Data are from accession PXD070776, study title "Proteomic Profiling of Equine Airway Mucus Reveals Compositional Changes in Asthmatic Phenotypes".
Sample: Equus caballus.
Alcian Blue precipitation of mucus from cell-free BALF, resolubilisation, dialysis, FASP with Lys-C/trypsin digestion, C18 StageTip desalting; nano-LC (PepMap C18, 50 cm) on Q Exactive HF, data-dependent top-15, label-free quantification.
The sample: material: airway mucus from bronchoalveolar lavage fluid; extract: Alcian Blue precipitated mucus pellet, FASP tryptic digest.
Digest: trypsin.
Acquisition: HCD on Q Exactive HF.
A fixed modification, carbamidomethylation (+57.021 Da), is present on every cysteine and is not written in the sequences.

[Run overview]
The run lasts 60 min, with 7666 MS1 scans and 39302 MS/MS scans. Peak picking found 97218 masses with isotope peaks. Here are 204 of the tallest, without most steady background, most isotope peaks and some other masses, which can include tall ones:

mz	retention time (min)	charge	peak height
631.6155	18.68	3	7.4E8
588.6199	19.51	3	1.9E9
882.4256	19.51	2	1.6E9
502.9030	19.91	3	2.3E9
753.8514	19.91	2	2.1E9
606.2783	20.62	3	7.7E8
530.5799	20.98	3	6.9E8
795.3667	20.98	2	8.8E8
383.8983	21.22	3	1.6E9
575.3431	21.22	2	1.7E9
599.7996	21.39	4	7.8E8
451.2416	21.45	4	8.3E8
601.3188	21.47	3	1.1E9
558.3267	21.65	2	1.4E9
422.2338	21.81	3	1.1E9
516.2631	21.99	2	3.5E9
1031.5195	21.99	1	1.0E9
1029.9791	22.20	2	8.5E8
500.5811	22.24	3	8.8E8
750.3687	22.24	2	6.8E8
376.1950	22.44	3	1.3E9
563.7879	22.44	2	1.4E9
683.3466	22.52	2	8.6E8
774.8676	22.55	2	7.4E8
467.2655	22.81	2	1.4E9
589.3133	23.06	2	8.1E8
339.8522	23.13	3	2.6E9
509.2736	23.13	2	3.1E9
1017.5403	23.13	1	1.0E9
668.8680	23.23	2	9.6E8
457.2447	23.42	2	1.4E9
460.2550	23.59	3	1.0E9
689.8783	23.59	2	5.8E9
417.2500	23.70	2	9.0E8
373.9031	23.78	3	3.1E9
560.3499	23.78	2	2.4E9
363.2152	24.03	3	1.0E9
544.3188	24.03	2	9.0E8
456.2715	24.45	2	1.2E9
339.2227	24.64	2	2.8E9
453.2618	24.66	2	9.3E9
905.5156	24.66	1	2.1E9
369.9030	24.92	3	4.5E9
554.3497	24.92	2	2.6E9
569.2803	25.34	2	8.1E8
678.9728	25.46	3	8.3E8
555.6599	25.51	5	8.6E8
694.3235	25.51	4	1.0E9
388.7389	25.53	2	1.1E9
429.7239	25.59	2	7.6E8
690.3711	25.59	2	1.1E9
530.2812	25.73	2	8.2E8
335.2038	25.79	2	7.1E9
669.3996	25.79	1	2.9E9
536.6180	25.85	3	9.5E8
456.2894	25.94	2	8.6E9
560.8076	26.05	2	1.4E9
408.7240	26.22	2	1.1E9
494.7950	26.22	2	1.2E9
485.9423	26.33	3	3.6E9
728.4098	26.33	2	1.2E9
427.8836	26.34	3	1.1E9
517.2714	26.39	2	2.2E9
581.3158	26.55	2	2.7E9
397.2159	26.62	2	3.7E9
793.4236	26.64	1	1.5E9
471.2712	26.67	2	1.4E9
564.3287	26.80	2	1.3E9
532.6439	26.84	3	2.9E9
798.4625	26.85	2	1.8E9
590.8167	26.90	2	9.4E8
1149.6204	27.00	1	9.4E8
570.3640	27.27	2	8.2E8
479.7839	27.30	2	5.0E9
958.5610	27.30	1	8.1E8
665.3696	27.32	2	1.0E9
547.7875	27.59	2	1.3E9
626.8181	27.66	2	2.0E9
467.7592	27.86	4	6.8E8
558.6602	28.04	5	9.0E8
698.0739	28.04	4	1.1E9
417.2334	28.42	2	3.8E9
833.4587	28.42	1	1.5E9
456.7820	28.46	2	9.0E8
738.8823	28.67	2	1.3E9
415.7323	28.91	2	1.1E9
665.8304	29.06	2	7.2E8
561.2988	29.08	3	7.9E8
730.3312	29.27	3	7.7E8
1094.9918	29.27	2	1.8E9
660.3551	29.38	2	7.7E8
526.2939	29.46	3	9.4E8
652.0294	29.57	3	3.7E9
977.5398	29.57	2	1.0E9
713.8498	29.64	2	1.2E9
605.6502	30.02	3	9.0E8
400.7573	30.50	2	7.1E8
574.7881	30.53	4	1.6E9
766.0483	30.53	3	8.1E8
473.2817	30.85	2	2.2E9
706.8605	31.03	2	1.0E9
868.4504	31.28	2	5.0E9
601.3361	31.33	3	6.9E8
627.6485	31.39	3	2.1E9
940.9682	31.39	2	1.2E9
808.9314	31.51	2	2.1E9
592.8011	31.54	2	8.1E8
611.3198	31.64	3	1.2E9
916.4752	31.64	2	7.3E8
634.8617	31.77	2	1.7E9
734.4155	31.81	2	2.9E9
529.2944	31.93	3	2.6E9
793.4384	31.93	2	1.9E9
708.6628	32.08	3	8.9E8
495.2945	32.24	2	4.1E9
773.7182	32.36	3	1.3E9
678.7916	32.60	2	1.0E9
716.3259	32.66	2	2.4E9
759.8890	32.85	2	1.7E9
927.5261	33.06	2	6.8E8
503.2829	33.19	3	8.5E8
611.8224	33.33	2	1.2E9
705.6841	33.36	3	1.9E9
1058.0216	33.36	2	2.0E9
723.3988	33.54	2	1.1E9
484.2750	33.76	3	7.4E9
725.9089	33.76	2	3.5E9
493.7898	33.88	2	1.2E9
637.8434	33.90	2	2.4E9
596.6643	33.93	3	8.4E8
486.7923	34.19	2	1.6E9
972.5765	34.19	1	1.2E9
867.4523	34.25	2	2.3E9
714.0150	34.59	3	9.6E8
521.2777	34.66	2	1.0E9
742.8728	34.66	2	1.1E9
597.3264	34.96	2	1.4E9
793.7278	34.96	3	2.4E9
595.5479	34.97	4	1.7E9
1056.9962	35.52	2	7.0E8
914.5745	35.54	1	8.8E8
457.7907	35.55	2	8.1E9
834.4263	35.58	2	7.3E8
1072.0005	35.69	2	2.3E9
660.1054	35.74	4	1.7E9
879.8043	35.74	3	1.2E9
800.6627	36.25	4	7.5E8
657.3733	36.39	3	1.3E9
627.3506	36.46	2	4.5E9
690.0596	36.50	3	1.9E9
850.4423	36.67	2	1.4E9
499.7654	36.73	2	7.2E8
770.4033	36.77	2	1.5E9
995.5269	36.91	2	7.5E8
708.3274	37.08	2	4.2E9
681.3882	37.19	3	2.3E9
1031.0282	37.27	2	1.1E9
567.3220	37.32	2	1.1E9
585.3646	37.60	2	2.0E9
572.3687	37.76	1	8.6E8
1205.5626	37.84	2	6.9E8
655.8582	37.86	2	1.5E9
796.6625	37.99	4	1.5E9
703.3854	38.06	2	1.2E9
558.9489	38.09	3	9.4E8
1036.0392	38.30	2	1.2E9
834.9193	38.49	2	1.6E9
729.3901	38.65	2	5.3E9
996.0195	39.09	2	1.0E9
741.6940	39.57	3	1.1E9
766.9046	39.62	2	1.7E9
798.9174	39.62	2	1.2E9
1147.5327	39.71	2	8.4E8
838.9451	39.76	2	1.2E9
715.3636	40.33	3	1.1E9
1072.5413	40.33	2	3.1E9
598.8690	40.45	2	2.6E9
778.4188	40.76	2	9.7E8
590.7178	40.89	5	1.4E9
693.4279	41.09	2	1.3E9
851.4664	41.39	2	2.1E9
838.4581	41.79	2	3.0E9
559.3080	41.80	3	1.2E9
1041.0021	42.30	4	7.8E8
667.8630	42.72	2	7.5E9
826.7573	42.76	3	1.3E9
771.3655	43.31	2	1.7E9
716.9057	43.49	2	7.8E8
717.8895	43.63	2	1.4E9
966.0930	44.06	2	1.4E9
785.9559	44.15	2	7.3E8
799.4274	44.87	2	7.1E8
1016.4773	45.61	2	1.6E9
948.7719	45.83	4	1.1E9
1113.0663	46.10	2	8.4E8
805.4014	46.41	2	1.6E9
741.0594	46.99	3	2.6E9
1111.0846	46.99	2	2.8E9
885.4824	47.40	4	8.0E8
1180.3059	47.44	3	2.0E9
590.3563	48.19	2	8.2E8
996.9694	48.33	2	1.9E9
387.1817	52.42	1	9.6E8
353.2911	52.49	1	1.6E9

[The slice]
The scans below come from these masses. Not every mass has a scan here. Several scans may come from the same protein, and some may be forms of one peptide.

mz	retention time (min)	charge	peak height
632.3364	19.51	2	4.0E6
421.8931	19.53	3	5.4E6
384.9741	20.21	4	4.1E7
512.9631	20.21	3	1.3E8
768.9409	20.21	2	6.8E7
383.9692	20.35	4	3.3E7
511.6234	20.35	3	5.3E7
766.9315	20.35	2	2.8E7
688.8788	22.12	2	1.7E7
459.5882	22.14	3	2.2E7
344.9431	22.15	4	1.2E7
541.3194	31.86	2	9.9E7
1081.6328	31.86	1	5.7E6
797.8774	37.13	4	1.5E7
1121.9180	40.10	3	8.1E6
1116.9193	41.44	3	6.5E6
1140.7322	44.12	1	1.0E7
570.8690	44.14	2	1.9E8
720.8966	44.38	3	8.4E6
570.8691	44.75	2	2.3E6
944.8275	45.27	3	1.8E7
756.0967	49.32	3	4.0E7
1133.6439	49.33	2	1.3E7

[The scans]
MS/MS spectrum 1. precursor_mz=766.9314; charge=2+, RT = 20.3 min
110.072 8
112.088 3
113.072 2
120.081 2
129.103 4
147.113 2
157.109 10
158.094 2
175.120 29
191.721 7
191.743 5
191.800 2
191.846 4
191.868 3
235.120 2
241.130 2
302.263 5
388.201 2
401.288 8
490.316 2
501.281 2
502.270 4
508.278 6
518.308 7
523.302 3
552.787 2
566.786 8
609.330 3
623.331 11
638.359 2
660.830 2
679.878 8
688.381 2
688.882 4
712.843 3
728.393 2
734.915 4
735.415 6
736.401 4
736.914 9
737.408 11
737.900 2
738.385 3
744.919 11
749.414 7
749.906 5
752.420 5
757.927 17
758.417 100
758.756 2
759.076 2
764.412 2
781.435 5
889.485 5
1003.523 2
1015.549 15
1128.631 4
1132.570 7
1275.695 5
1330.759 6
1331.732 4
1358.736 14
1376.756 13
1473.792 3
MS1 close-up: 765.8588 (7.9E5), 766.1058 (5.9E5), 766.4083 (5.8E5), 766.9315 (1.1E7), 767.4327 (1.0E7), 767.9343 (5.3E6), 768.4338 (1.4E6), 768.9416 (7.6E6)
Top hit: RTFLPHHNELLR (prob. 99%)
Source protein: Lipid-binding serum glycoprotein N-terminal domain-containing protein (LOC100069028, F7D7M7)
Annotation:
- 110.07: H immonium
- 112.09: R-NH3 immonium
- 120.08: F immonium
- 157.11: y1-H2O
- 158.09: y1-NH3
- 175.12: y1
- 235.12: internal PH
- 241.13: b2-NH3
- 388.20: b3-NH3
- 401.29: y3
- 490.32: a4
- 501.28: b4-NH3
- 502.27: b8++
- 508.28: y8++
- 518.31: b4
- 566.79: b9++
- 623.33: b10++
- 638.36: y10++
- 679.88: b11++
- 688.88: y11++
- 752.42: b6
- 757.93: precursor-H2O++
- 758.42: precursor-NH3++
- 764.41: y6-NH3
- 781.44: y6
- 889.49: b7
- 1003.52: b8
- 1015.55: y8
- 1128.63: y9
- 1132.57: b9
- 1275.70: y10
- 1358.74: b11
- 1376.76: y11

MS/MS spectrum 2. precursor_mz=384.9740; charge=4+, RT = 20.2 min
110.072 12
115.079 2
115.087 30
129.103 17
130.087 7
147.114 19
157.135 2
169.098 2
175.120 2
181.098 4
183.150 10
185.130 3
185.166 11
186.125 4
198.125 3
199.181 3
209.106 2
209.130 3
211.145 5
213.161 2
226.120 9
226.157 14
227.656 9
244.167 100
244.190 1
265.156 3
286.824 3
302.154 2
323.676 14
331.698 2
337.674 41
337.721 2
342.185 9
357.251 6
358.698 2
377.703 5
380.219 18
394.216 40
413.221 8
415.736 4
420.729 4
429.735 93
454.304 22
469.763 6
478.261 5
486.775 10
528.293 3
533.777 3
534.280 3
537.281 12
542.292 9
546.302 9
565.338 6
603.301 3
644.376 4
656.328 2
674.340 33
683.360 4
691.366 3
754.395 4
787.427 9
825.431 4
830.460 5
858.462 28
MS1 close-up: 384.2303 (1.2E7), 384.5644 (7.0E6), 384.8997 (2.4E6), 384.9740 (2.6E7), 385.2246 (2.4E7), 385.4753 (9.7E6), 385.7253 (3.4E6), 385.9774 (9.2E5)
Top hit: APRPDHLAPQPLPK (prob. 99%)
Source protein: Lipid-binding serum glycoprotein N-terminal domain-containing protein (LOC100069028, F7D7M7)
Annotation:
- 110.07: H immonium
- 129.10: y1-H2O
- 130.09: y1-NH3
- 147.11: y1
- 157.14: internal LA-CO
- 169.10: b2
- 183.15: internal PL-CO
- 185.13: internal LA
- 198.13: internal PQ-CO
- 211.15: internal PL
- 226.12: internal PQ
- 226.16: y2-H2O
- 227.66: y4++
- 244.17: y2
- 286.82: b8+++
- 331.70: y6-NH3++
- 337.67: b6++
- 357.25: y3
- 394.22: b7++
- 420.73: b8-H2O++
- 429.74: b8++
- 454.30: y4
- 478.26: b9++
- 533.78: b10-NH3++
- 534.28: b10-NH3++ iso1
- 537.28: b5
- 542.29: b10++
- 565.34: y5-NH3
- 603.30: internal PRPDH
- 656.33: b6-H2O
- 674.34: b6
- 787.43: b7
- 858.46: b8
Further peaks fit a co-eluting peptide: VLIAAHGNSLR, charge 3, m/z 384.23; its peaks: y1 175.12, b2 213.16, y5 546.30, y6 683.36, y7 754.40, y8 825.43

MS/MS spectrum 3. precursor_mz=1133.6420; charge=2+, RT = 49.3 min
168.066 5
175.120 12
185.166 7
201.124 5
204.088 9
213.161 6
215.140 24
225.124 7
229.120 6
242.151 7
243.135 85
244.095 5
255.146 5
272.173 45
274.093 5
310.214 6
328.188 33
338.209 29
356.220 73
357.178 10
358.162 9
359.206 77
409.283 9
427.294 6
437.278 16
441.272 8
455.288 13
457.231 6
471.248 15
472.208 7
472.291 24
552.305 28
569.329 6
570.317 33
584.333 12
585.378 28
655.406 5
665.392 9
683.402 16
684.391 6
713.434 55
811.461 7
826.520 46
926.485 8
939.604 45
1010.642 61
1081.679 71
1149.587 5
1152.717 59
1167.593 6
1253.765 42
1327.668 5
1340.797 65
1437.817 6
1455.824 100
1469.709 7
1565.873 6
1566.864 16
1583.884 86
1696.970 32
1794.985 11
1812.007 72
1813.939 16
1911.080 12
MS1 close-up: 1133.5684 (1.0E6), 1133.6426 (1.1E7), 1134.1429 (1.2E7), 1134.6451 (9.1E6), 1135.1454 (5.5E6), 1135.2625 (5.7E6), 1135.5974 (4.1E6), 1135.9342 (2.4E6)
Top hit: ELLVDLQDSTAAALIQLLSPR (prob. 99%)
Source protein: Lipid-binding serum glycoprotein N-terminal domain-containing protein (LOC100069028, F7D7M7)
Annotation:
- 175.12: y1
- 185.17: internal LV-CO
- 201.12: internal LS
- 213.16: internal LV
- 215.14: a2
- 225.12: b2-H2O
- 229.12: internal DL
- 242.15: internal LQ
- 243.14: b2
- 244.10: internal QD
- 255.15: y2-NH3
- 272.17: y2
- 328.19: internal LVD
- 338.21: b3-H2O
- 356.22: b3
- 357.18: internal DLQ
- 359.21: y3
- 427.29: a4
- 437.28: b4-H2O
- 441.27: internal LLVD
- 455.29: b4
- 472.21: internal DLQD
- 472.29: y4
- 552.31: b5-H2O
- 570.32: b5
- 585.38: y5
- 655.41: a6
- 665.39: b6-H2O
- 683.40: b6
- 713.43: y6
- 811.46: b7
- 826.52: y7
- 926.49: b8
- 939.60: y8
- 1010.64: y9
- 1081.68: y10
- 1152.72: y11
- 1167.59: b11-H2O
- 1253.77: y12
- 1340.80: y13
- 1437.82: y14-H2O
- 1455.82: y14
- 1565.87: y15-H2O
- 1566.86: y15-NH3
- 1583.88: y15
- 1696.97: y16
- 1794.99: b17
- 1812.01: y17
- 1911.08: y18

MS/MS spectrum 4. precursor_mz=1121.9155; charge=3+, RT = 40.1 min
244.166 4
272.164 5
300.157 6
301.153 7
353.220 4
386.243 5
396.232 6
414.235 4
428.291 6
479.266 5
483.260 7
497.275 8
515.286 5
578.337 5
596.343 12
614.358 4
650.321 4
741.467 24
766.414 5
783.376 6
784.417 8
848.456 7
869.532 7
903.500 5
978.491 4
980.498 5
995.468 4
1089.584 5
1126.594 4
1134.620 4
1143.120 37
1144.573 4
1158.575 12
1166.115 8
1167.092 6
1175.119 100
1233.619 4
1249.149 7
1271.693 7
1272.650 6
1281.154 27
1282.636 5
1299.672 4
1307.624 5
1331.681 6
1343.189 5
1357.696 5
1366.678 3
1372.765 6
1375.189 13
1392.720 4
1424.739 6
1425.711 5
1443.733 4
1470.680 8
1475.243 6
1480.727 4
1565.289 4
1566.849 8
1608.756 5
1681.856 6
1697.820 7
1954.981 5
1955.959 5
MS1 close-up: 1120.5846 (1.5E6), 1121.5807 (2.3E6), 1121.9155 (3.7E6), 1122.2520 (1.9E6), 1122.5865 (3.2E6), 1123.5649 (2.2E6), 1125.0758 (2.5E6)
Top hit: GSVGLTVSTPDPPTVCLDGHTAM(+15.99)ALQPGSLVLR selected as M+1 (prob. 90%)
Source protein: Lipid-binding serum glycoprotein N-terminal domain-containing protein (LOC100069028, F7D7M7)
Annotation:
- 272.16: internal GLT
- 301.15: b4
- 386.24: a5
- 396.23: b5-H2O
- 414.24: b5
- 497.28: b6-H2O
- 515.29: b6
- 596.34: b7-H2O
- 614.36: b7
- 741.47: y7
- 784.42: b9-H2O
- 869.53: y8
- 1126.59: y21++
- 1143.12: y22-CH4SO++
- 1166.12: y22-H2O++
- 1175.12: y22++
- 1249.15: y24-CH4SO++
- 1271.69: y12
- 1272.65: y24-NH3++
- 1281.15: y24++
- 1299.67: y25-CH4SO++
- 1331.68: y25++
- 1343.19: y26-CH4SO++
- 1366.68: y26-NH3++
- 1372.77: y13
- 1375.19: y26++
- 1424.74: y27++
- 1475.24: y28++
- 1566.85: y15
- 1681.86: b17
- 1954.98: y18

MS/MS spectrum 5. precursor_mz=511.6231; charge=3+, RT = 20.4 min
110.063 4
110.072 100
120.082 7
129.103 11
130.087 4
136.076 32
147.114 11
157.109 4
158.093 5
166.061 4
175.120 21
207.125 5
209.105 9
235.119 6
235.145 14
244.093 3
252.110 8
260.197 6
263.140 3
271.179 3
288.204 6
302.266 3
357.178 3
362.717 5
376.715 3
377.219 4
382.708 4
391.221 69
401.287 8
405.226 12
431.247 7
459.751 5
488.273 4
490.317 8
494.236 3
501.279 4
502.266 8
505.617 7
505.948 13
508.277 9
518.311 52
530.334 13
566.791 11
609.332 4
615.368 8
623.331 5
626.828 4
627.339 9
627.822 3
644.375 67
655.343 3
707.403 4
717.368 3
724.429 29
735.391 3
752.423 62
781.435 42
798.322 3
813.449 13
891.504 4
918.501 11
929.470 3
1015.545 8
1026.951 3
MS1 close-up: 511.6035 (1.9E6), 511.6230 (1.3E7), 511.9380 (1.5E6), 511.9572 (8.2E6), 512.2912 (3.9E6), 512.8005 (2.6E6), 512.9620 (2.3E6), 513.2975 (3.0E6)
Same neutral mass as scan 1, in a different charge state and at about the same time. Shared peaks include that scan's b8++, b9++, b10++, y1, y3, y6, y8 and y8++.
Top hit: RTFLPHHNELLR (prob. 99%)
Source protein: Lipid-binding serum glycoprotein N-terminal domain-containing protein (LOC100069028, F7D7M7)
Annotation:
- 110.07: H immonium
- 120.08: F immonium
- 157.11: y1-H2O
- 158.09: y1-NH3
- 175.12: y1
- 207.13: internal PH-CO
- 235.12: internal PH
- 244.09: internal NE
- 252.11: internal HN
- 271.18: y2-NH3
- 288.20: y2
- 357.18: internal NEL
- 376.72: b6++
- 382.71: y6-NH3++
- 391.22: y6++
- 401.29: y3
- 405.23: b3
- 459.75: y7++
- 490.32: a4
- 494.24: internal HNEL
- 501.28: b4-NH3
- 502.27: b8++
- 505.62: precursor-H2O+++
- 505.95: precursor-NH3+++
- 508.28: y8++
- 518.31: b4
- 530.33: y4
- 566.79: b9++
- 615.37: b5
- 623.33: b10++
- 644.38: y5
- 724.43: a6
- 735.39: b6-NH3
- 752.42: b6
- 781.44: y6
- 918.50: y7
- 1015.55: y8

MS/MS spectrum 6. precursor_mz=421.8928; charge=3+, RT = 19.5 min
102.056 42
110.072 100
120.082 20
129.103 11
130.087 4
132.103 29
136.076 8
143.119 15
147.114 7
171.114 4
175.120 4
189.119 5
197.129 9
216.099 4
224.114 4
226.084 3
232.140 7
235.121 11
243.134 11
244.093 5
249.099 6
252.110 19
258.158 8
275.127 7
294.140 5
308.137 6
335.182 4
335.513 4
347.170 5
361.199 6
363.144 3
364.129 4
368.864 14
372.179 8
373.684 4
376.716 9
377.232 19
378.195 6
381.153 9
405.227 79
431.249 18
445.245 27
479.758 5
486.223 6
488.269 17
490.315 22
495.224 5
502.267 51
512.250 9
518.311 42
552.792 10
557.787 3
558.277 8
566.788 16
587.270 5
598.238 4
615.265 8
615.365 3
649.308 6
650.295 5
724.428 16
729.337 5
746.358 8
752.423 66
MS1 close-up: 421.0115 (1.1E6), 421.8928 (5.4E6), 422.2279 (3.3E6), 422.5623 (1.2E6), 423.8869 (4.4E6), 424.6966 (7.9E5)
Against scan 5, the neutral mass is about 269.19 Da lighter. Recurring here: that scan's b3, b4, b5, b6, b6++, b8++ and b9++. Moved by the same mass, divided by the ion's charge: scan 5's y6 to 512.25 (y4 here), y7 to 649.31 (y5 here), y8 to 746.36 (y6 here), y8++ to 373.68 (y6++ here).
Top hit: RTFLPHHNEL (prob. 99%)
Source protein: Lipid-binding serum glycoprotein N-terminal domain-containing protein (LOC100069028, F7D7M7)
Annotation:
- 102.06: E immonium
- 110.07: H immonium
- 120.08: F immonium
- 132.10: y1
- 216.10: internal NE-CO
- 224.11: internal HN-CO
- 226.08: internal NE-H2O
- 235.12: internal PH
- 243.13: y2-H2O
- 244.09: internal NE
- 252.11: internal HN
- 258.16: b2
- 275.13: internal HH
- 363.14: internal HNE-H2O
- 372.18: internal PHH
- 373.68: y6++
- 376.72: b6++
- 377.23: a3
- 381.15: internal HNE
- 405.23: b3
- 445.25: b7++
- 486.22: internal PHHN
- 490.32: a4
- 495.22: y4-NH3
- 502.27: b8++
- 512.25: y4
- 518.31: b4
- 557.79: b9-H2O++
- 558.28: b9-NH3++
- 566.79: b9++
- 615.27: internal PHHNE
- 615.37: b5
- 649.31: y5
- 724.43: a6
- 729.34: y6-NH3
- 746.36: y6
- 752.42: b6

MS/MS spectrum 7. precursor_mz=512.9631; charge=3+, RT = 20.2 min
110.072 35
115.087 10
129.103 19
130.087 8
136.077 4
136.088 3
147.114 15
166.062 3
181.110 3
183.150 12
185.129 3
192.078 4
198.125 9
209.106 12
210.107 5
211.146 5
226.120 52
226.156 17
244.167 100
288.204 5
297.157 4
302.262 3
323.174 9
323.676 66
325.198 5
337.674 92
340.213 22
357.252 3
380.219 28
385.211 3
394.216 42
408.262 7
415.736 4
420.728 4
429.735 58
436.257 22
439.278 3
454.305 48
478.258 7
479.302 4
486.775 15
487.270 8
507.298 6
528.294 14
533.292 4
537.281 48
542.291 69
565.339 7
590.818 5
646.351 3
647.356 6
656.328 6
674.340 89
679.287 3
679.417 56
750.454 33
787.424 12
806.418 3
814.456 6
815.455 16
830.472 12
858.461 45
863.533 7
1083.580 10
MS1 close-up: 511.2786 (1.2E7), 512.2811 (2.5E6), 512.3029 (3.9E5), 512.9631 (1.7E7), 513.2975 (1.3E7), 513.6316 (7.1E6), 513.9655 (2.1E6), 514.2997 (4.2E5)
The same neutral mass as scan 2, at another charge and at about the same time. Shared peaks include that scan's b8, b8++, b9++, b10++, y1, y2, y3 and y4.
Top hit: APRPDHLAPQPLPK (prob. 99%)
Source protein: Lipid-binding serum glycoprotein N-terminal domain-containing protein (LOC100069028, F7D7M7)
Annotation:
- 110.07: H immonium
- 129.10: y1-H2O
- 130.09: y1-NH3
- 147.11: y1
- 183.15: internal PL-CO
- 185.13: internal LA
- 198.13: internal PQ-CO
- 211.15: internal PL
- 226.12: internal PQ
- 226.16: y2-H2O
- 244.17: y2
- 297.16: internal APQ
- 323.17: internal PQP
- 325.20: b3
- 337.67: b6++
- 340.21: y6++
- 357.25: y3
- 385.21: b7-H2O++
- 394.22: b7++
- 420.73: b8-H2O++
- 429.74: b8++
- 436.26: internal PQPL
- 454.31: y4
- 478.26: b9++
- 537.28: b5
- 542.29: b10++
- 565.34: y5-NH3
- 590.82: b11++
- 647.36: b12++
- 656.33: b6-H2O
- 674.34: b6
- 679.42: y6
- 750.45: y7
- 787.42: b7
- 830.47: a8
- 858.46: b8
- 863.53: y8
- 1083.58: b10

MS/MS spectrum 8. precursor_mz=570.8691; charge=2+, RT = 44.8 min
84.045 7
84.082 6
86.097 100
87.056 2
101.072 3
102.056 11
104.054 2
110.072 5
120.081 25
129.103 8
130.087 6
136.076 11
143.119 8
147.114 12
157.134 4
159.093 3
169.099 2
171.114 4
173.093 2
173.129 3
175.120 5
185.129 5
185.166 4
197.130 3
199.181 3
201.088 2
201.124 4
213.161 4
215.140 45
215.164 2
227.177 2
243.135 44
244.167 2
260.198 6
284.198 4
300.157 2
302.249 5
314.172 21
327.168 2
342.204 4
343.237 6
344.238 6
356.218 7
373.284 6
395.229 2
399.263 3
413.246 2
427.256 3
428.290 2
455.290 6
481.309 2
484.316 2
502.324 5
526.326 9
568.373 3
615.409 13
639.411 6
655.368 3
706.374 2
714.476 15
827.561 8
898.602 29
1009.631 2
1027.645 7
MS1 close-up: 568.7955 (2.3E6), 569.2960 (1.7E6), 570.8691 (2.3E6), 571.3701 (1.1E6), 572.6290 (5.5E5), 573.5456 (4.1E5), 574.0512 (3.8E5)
Top hit: LEALVLELLK (prob. 99%)
Source protein: Lipid-binding serum glycoprotein N-terminal domain-containing protein (LOC100069028, F7D7M7)
Annotation:
- 84.05: E-H2O immonium
- 84.08: K-NH3 immonium
- 86.10: L/I immonium
- 102.06: E immonium
- 129.10: y1-H2O
- 130.09: y1-NH3
- 147.11: y1
- 157.13: internal AL-CO
- 173.09: internal EA-CO
- 185.13: internal AL
- 185.17: internal LV-CO
- 199.18: internal LL-CO
- 201.09: internal EA
- 213.16: internal LV
- 215.14: a2
- 227.18: internal LL
- 243.14: b2
- 260.20: y2
- 284.20: internal ALV
- 314.17: b3
- 342.20: internal VLE
- 356.22: internal LEL
- 373.28: y3
- 399.26: a4
- 427.26: b4
- 455.29: internal LVLE
- 484.32: y4-H2O
- 502.32: y4
- 526.33: b5
- 615.41: y5
- 639.41: b6
- 714.48: y6
- 827.56: y7
- 898.60: y8
- 1009.63: y9-H2O
- 1027.65: y9

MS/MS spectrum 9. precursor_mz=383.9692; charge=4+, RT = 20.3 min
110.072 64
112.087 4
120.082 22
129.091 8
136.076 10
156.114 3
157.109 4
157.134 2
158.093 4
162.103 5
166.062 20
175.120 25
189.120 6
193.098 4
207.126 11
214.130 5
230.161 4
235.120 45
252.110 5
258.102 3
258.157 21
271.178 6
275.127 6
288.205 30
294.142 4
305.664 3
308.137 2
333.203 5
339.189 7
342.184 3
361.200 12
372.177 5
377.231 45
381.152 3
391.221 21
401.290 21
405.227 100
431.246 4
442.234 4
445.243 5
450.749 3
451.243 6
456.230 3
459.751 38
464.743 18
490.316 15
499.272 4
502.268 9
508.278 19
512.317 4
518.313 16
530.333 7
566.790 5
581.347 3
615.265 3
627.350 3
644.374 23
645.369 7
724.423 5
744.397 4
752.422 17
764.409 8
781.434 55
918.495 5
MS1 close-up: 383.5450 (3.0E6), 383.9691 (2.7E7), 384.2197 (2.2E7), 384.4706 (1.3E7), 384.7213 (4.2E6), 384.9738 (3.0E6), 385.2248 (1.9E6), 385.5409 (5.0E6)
The same neutral mass as scan 5, in a different charge state and at about the same time. Recurring here: that scan's y3, y4, y5, y6, y6++, y7, y7++ and y8++.
Top hit: RTFLPHHNELLR (prob. 99%)
Source protein: Lipid-binding serum glycoprotein N-terminal domain-containing protein (LOC100069028, F7D7M7)
Annotation:
- 110.07: H immonium
- 112.09: R-NH3 immonium
- 120.08: F immonium
- 157.11: y1-H2O
- 158.09: y1-NH3
- 175.12: y1
- 207.13: internal PH-CO
- 230.16: a2
- 235.12: internal PH
- 252.11: internal HN
- 258.16: b2
- 271.18: y2-NH3
- 275.13: internal HH
- 288.21: y2
- 339.19: y8+++
- 372.18: internal PHH
- 377.23: a3
- 381.15: internal HNE
- 391.22: y6++
- 401.29: y3
- 405.23: b3
- 445.24: b7++
- 450.75: y7-H2O++
- 451.24: y7-NH3++
- 459.75: y7++
- 490.32: a4
- 499.27: y8-H2O++
- 502.27: b8++
- 508.28: y8++
- 512.32: y4-H2O
- 518.31: b4
- 530.33: y4
- 566.79: b9++
- 615.27: internal PHHNE
- 627.35: y5-NH3
- 644.37: y5
- 752.42: b6
- 764.41: y6-NH3
- 781.43: y6
- 918.50: y7

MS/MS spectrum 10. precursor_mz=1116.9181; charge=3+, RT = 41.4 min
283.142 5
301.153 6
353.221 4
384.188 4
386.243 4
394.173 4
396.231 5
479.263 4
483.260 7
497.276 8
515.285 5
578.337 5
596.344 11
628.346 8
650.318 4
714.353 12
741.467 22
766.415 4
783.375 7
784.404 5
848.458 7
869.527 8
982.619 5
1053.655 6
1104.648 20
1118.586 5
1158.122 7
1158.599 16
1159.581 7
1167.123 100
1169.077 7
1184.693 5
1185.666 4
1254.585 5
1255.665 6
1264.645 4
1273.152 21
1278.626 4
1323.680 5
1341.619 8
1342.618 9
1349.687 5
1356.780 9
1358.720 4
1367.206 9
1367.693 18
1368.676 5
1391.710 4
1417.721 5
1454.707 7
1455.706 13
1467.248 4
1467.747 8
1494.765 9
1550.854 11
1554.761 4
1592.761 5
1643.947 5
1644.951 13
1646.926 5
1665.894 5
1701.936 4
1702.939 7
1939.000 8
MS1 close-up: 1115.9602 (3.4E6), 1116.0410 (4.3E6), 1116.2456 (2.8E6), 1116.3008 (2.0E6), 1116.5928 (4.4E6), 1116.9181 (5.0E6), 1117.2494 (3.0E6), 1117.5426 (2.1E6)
Top hit: GSVGLTVSTPDPPTVCLDGHTAMALQPGSLVLR selected as M+2 (prob. 99%)
Source protein: Lipid-binding serum glycoprotein N-terminal domain-containing protein (LOC100069028, F7D7M7)
Annotation:
- 283.14: b4-H2O
- 301.15: b4
- 396.23: b5-H2O
- 497.28: b6-H2O
- 515.29: b6
- 596.34: b7-H2O
- 741.47: y7
- 869.53: y8
- 982.62: y9
- 1053.66: y10
- 1118.59: y21++
- 1158.12: y22-H2O++
- 1158.60: y22-NH3++
- 1167.12: y22++
- 1184.69: y11
- 1264.65: y24-NH3++
- 1273.15: y24++
- 1323.68: y25++
- 1356.78: y13
- 1367.21: y26++
- 1467.25: y28++
- 1467.75: y28++ iso1
- 1550.85: y15
- 1665.89: y16
- 1939.00: y18

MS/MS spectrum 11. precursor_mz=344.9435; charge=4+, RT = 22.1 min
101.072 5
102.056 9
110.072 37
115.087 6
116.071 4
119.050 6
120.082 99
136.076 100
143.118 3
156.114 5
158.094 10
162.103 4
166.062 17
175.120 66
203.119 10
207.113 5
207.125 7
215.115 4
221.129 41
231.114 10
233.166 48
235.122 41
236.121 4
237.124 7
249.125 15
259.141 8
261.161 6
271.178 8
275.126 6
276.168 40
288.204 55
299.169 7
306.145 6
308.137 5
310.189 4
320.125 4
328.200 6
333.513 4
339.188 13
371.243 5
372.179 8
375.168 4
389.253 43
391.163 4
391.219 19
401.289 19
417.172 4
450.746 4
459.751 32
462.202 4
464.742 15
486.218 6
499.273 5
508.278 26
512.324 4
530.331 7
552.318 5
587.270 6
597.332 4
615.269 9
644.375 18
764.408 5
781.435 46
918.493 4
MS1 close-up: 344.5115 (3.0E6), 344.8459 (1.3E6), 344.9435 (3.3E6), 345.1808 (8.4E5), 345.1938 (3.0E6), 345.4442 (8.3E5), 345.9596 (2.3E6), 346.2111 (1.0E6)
Relative to scan 5, this peptide measures about 156.10 Da lighter. Recurring here: that scan's y3, y4, y5, y6, y6++, y7, y7++ and y8++. Moved by the same mass: scan 5's b3 to 249.13 (b2 here).
Top hit: TFLPHHNELLR (prob. 99%)
Source protein: Lipid-binding serum glycoprotein N-terminal domain-containing protein (LOC100069028, F7D7M7)
Annotation:
- 102.06: E immonium
- 110.07: H immonium
- 120.08: F immonium
- 158.09: y1-NH3
- 175.12: y1
- 207.13: internal PH-CO
- 221.13: a2
- 231.11: b2-H2O
- 233.17: internal FL-CO
- 235.12: internal PH
- 249.13: b2
- 261.16: internal FL
- 271.18: y2-NH3
- 275.13: internal HH
- 288.20: y2
- 339.19: y8+++
- 372.18: internal PHH
- 391.22: y6++
- 401.29: y3
- 450.75: y7-H2O++
- 459.75: y7++
- 499.27: y8-H2O++
- 508.28: y8++
- 512.32: y4-H2O
- 530.33: y4
- 615.27: internal PHHNE
- 644.38: y5
- 764.41: y6-NH3
- 781.44: y6
- 918.49: y7

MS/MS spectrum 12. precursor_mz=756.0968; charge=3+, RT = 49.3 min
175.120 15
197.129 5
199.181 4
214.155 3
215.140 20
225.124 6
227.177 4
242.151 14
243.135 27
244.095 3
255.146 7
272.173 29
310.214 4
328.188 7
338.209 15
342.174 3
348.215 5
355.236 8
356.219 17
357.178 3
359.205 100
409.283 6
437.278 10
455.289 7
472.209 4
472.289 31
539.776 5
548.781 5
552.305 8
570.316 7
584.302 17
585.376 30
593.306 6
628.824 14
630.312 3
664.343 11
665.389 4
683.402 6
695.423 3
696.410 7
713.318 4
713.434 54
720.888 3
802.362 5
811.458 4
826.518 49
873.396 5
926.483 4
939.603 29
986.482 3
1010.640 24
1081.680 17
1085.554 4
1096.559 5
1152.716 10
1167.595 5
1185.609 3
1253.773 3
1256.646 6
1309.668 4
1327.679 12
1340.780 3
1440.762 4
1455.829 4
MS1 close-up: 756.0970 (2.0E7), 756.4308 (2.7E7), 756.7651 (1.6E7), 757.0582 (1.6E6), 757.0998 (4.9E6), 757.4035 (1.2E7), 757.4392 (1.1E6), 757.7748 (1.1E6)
The same neutral mass as scan 3, in a different charge state and at about the same time. Shared peaks include scan 3's y6, y7, y8, y9, y10, y11, y12 and y14.
Top hit: ELLVDLQDSTAAALIQLLSPR (prob. 99%)
Source protein: Lipid-binding serum glycoprotein N-terminal domain-containing protein (LOC100069028, F7D7M7)
Annotation:
- 175.12: y1
- 199.18: internal LL-CO
- 214.16: internal LQ-CO
- 215.14: a2
- 225.12: b2-H2O
- 227.18: internal LL
- 242.15: internal LQ
- 243.14: b2
- 244.10: internal QD
- 255.15: y2-NH3
- 272.17: y2
- 328.19: internal LVD
- 338.21: b3-H2O
- 348.22: y6-H2O++
- 355.24: internal LIQ
- 356.22: b3
- 357.18: internal DLQ
- 359.21: y3
- 437.28: b4-H2O
- 455.29: b4
- 472.21: internal DLQD
- 472.29: y4
- 552.31: b5-H2O
- 570.32: b5
- 585.38: y5
- 665.39: b6-H2O
- 683.40: b6
- 695.42: y6-H2O
- 696.41: y6-NH3
- 713.43: y6
- 811.46: b7
- 826.52: y7
- 926.48: b8
- 939.60: y8
- 1010.64: y9
- 1081.68: y10
- 1096.56: b10-H2O
- 1152.72: y11
- 1167.60: b11-H2O
- 1185.61: b11
- 1253.77: y12
- 1256.65: b12
- 1309.67: b13-H2O
- 1327.68: b13
- 1440.76: b14
- 1455.83: y14

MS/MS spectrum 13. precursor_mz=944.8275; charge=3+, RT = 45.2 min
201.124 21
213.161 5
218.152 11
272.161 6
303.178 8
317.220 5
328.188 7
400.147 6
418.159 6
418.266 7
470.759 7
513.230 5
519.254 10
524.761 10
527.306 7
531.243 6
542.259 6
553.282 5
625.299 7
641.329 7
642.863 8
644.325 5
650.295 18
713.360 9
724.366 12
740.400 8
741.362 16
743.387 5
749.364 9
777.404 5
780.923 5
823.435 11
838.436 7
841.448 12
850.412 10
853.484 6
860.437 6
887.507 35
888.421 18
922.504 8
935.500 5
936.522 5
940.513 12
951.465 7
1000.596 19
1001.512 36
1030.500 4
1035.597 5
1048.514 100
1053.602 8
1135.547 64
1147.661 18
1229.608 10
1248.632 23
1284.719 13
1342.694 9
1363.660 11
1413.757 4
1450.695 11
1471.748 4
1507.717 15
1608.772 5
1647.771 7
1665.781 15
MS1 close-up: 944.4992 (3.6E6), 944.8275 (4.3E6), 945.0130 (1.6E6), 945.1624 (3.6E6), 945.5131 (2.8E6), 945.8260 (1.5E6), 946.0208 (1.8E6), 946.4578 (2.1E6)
Top hit: unknown

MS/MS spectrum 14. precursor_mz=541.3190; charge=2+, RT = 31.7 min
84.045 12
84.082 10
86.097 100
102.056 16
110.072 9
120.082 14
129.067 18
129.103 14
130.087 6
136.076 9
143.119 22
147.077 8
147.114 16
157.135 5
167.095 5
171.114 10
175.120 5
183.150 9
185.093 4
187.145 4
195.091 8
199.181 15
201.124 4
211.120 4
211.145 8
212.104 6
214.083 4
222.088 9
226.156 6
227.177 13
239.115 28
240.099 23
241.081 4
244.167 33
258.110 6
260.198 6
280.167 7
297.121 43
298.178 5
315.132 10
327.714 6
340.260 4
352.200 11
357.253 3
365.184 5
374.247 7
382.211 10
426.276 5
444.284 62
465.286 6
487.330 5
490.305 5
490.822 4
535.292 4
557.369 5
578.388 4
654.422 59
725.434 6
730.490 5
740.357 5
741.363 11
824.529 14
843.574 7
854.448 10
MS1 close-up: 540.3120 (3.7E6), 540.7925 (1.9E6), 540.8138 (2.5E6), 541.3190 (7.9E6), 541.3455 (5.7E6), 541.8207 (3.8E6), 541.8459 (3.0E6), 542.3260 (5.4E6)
Top hit: EQGLPLPSIK (prob. 99%)
Source protein: Lipid-binding serum glycoprotein N-terminal domain-containing protein (LOC100069028, F7D7M7)
Annotation:
- 84.05: E-H2O immonium
- 84.08: K-NH3 immonium
- 86.10: L/I immonium
- 102.06: a1
- 129.10: y1-H2O
- 130.09: y1-NH3
- 143.12: internal GL-CO
- 147.11: y1
- 171.11: internal GL
- 183.15: internal LP-CO
- 185.09: internal PS
- 201.12: internal SI
- 211.15: internal LP
- 240.10: b2-H2O
- 241.08: b2-NH3
- 258.11: b2
- 260.20: y2
- 280.17: internal LPS-H2O
- 297.12: b3-H2O
- 298.18: internal LPS
- 315.13: b3
- 327.71: y6++
- 426.28: y4-H2O
- 444.28: y4
- 557.37: y5
- 654.42: y6
- 824.53: y8
Further peaks fit a co-eluting peptide: THILLFLPK, charge 2, m/z 541.35; its peaks: b2 239.12, y2 244.17, b3 352.20, y3 357.25, b4 465.29, b6 725.43, y6 730.49, y7 843.57

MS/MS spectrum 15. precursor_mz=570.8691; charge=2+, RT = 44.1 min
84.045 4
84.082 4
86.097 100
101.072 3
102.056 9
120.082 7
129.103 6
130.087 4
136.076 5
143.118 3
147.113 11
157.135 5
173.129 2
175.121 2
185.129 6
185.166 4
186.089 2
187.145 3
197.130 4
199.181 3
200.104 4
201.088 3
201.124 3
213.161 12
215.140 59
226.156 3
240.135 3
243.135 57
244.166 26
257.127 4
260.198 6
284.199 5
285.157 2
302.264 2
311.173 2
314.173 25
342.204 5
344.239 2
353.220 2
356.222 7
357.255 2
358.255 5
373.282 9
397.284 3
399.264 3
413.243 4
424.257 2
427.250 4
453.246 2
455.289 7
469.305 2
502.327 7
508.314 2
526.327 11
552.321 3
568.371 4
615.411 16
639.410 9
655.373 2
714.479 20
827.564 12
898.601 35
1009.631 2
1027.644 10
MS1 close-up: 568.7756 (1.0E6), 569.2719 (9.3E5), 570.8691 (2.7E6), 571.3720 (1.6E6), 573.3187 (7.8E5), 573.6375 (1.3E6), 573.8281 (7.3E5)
Same precursor as scan 8. Recurring here: that scan's y2, y3, y4, y5, y6, y7, y8 and y9.
Top hit: LEALVLELLK (prob. 99%)
Source protein: Lipid-binding serum glycoprotein N-terminal domain-containing protein (LOC100069028, F7D7M7)
Annotation:
- 84.05: E-H2O immonium
- 84.08: K-NH3 immonium
- 86.10: L/I immonium
- 102.06: E immonium
- 129.10: y1-H2O
- 130.09: y1-NH3
- 147.11: y1
- 157.14: internal AL-CO
- 185.13: internal AL
- 185.17: internal LV-CO
- 201.09: internal EA
- 213.16: internal LV
- 215.14: a2
- 243.14: b2
- 260.20: y2
- 284.20: internal ALV
- 314.17: b3
- 342.20: internal VLE
- 356.22: internal LEL
- 373.28: y3
- 397.28: internal ALVL
- 413.24: internal EALV
- 455.29: internal LVLE
- 469.31: internal LELL
- 502.33: y4
- 508.31: b5-H2O
- 526.33: b5
- 615.41: y5
- 639.41: b6
- 714.48: y6
- 827.56: y7
- 898.60: y8
- 1009.63: y9-H2O
- 1027.64: y9

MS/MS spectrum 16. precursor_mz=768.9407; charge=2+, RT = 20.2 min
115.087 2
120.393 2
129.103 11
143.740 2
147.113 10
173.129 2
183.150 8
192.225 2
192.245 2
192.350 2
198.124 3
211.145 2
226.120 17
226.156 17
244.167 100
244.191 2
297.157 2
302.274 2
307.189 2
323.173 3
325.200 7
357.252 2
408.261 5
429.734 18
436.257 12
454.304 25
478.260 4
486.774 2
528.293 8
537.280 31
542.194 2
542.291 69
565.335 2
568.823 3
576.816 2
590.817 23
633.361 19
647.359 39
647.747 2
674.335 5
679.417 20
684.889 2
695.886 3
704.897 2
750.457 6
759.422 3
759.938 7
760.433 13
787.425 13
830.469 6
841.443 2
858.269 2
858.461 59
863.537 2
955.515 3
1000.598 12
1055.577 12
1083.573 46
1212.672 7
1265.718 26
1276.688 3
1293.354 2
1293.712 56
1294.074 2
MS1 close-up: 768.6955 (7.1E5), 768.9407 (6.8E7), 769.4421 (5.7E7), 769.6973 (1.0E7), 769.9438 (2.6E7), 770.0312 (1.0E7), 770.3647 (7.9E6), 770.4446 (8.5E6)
Same neutral mass as scan 2, at another charge and at about the same time. Recurring here: scan 2's b8, b8++, b9++, b10++, y1, y2, y3 and y4.
Top hit: APRPDHLAPQPLPK (prob. 99%)
Source protein: Lipid-binding serum glycoprotein N-terminal domain-containing protein (LOC100069028, F7D7M7)
Annotation:
- 129.10: y1-H2O
- 147.11: y1
- 183.15: internal PL-CO
- 198.12: internal PQ-CO
- 211.15: internal PL
- 226.12: internal PQ
- 226.16: y2-H2O
- 244.17: y2
- 297.16: internal APQ
- 307.19: b3-H2O
- 323.17: internal PQP
- 325.20: b3
- 357.25: y3
- 429.73: b8++
- 436.26: internal PQPL
- 454.30: y4
- 478.26: b9++
- 537.28: b5
- 542.29: b10++
- 565.34: y5-NH3
- 590.82: b11++
- 647.36: b12++
- 674.34: b6
- 679.42: y6
- 684.89: y12++
- 695.89: b13++
- 750.46: y7
- 759.94: precursor-H2O++
- 760.43: precursor-NH3++
- 787.43: b7
- 830.47: a8
- 841.44: b8-NH3
- 858.46: b8
- 863.54: y8
- 955.52: b9
- 1000.60: y9
- 1055.58: a10
- 1083.57: b10
- 1212.67: y11
- 1265.72: a12
- 1276.69: b12-NH3
- 1293.71: b12

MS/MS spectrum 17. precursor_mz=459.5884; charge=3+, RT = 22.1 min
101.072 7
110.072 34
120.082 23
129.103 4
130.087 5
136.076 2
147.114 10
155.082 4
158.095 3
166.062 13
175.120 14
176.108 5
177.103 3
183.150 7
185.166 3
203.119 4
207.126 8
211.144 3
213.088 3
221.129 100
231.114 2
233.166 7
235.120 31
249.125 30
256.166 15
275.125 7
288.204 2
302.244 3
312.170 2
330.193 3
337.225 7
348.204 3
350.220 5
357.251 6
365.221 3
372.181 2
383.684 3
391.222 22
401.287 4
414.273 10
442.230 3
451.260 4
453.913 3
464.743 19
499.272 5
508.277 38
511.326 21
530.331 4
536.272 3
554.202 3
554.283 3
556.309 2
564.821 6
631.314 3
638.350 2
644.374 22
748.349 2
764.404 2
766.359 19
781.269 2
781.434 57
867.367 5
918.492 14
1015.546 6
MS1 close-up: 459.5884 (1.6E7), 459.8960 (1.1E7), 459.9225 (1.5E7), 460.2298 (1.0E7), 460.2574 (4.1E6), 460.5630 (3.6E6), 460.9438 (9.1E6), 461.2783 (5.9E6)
The same neutral mass as scan 11, at another charge and at about the same time. Recurring here: that scan's y2, y3, y4, y5, y6, y6++, y7 and y8++.
Top hit: TFLPHHNELLR (prob. 99%)
Source protein: Lipid-binding serum glycoprotein N-terminal domain-containing protein (LOC100069028, F7D7M7)
Annotation:
- 110.07: H immonium
- 120.08: F immonium
- 158.10: y1-NH3
- 175.12: y1
- 183.15: internal LP-CO
- 207.13: internal PH-CO
- 211.14: internal LP
- 221.13: a2
- 231.11: b2-H2O
- 235.12: internal PH
- 249.13: b2
- 275.13: internal HH
- 288.20: y2
- 348.20: internal LPH
- 372.18: internal PHH
- 391.22: y6++
- 401.29: y3
- 453.91: precursor-NH3+++
- 499.27: y8-H2O++
- 508.28: y8++
- 530.33: y4
- 536.27: b9-H2O++
- 556.31: y9-NH3++
- 564.82: y9++
- 638.35: y10++
- 644.37: y5
- 764.40: y6-NH3
- 781.43: y6
- 918.49: y7
- 1015.55: y8

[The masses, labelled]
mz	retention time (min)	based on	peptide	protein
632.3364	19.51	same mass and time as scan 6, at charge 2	RTFLPHHNEL	Lipid-binding serum glycoprotein N-terminal domain-containing protein (F7D7M7)
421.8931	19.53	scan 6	RTFLPHHNEL	Lipid-binding serum glycoprotein N-terminal domain-containing protein (F7D7M7)
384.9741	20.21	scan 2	APRPDHLAPQPLPK	Lipid-binding serum glycoprotein N-terminal domain-containing protein (F7D7M7)
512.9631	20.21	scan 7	APRPDHLAPQPLPK	Lipid-binding serum glycoprotein N-terminal domain-containing protein (F7D7M7)
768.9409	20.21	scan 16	APRPDHLAPQPLPK	Lipid-binding serum glycoprotein N-terminal domain-containing protein (F7D7M7)
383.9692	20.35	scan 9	RTFLPHHNELLR	Lipid-binding serum glycoprotein N-terminal domain-containing protein (F7D7M7)
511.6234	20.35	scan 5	RTFLPHHNELLR	Lipid-binding serum glycoprotein N-terminal domain-containing protein (F7D7M7)
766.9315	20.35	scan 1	RTFLPHHNELLR	Lipid-binding serum glycoprotein N-terminal domain-containing protein (F7D7M7)
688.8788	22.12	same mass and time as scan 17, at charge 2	TFLPHHNELLR	Lipid-binding serum glycoprotein N-terminal domain-containing protein (F7D7M7)
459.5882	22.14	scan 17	TFLPHHNELLR	Lipid-binding serum glycoprotein N-terminal domain-containing protein (F7D7M7)
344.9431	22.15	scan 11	TFLPHHNELLR	Lipid-binding serum glycoprotein N-terminal domain-containing protein (F7D7M7)
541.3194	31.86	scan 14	EQGLPLPSIK	Lipid-binding serum glycoprotein N-terminal domain-containing protein (F7D7M7)
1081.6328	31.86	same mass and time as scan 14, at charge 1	EQGLPLPSIK	Lipid-binding serum glycoprotein N-terminal domain-containing protein (F7D7M7)
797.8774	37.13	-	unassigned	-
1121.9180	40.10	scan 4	GSVGLTVSTPDPPTVCLDGHTAM(+15.99)ALQPGSLVLR selected as M+1	Lipid-binding serum glycoprotein N-terminal domain-containing protein (F7D7M7)
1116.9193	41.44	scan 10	GSVGLTVSTPDPPTVCLDGHTAMALQPGSLVLR selected as M+2	Lipid-binding serum glycoprotein N-terminal domain-containing protein (F7D7M7)
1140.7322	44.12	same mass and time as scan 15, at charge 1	LEALVLELLK	Lipid-binding serum glycoprotein N-terminal domain-containing protein (F7D7M7)
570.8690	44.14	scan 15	LEALVLELLK	Lipid-binding serum glycoprotein N-terminal domain-containing protein (F7D7M7)
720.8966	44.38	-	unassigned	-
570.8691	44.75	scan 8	LEALVLELLK	Lipid-binding serum glycoprotein N-terminal domain-containing protein (F7D7M7)
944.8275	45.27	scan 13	unassigned	-
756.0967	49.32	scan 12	ELLVDLQDSTAAALIQLLSPR	Lipid-binding serum glycoprotein N-terminal domain-containing protein (F7D7M7)
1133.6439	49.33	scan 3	ELLVDLQDSTAAALIQLLSPR	Lipid-binding serum glycoprotein N-terminal domain-containing protein (F7D7M7)

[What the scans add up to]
- Scans 1, 2, 3, 4, 5, 6, 7, 8, 9, 10, 11, 12, 14, 15, 16 and 17: 8 peptides of Lipid-binding serum glycoprotein N-terminal domain-containing protein (LOC100069028, F7D7M7). These scans cover residues 277-290, 318-338, 352-384 and 438-469 of its 546 residues.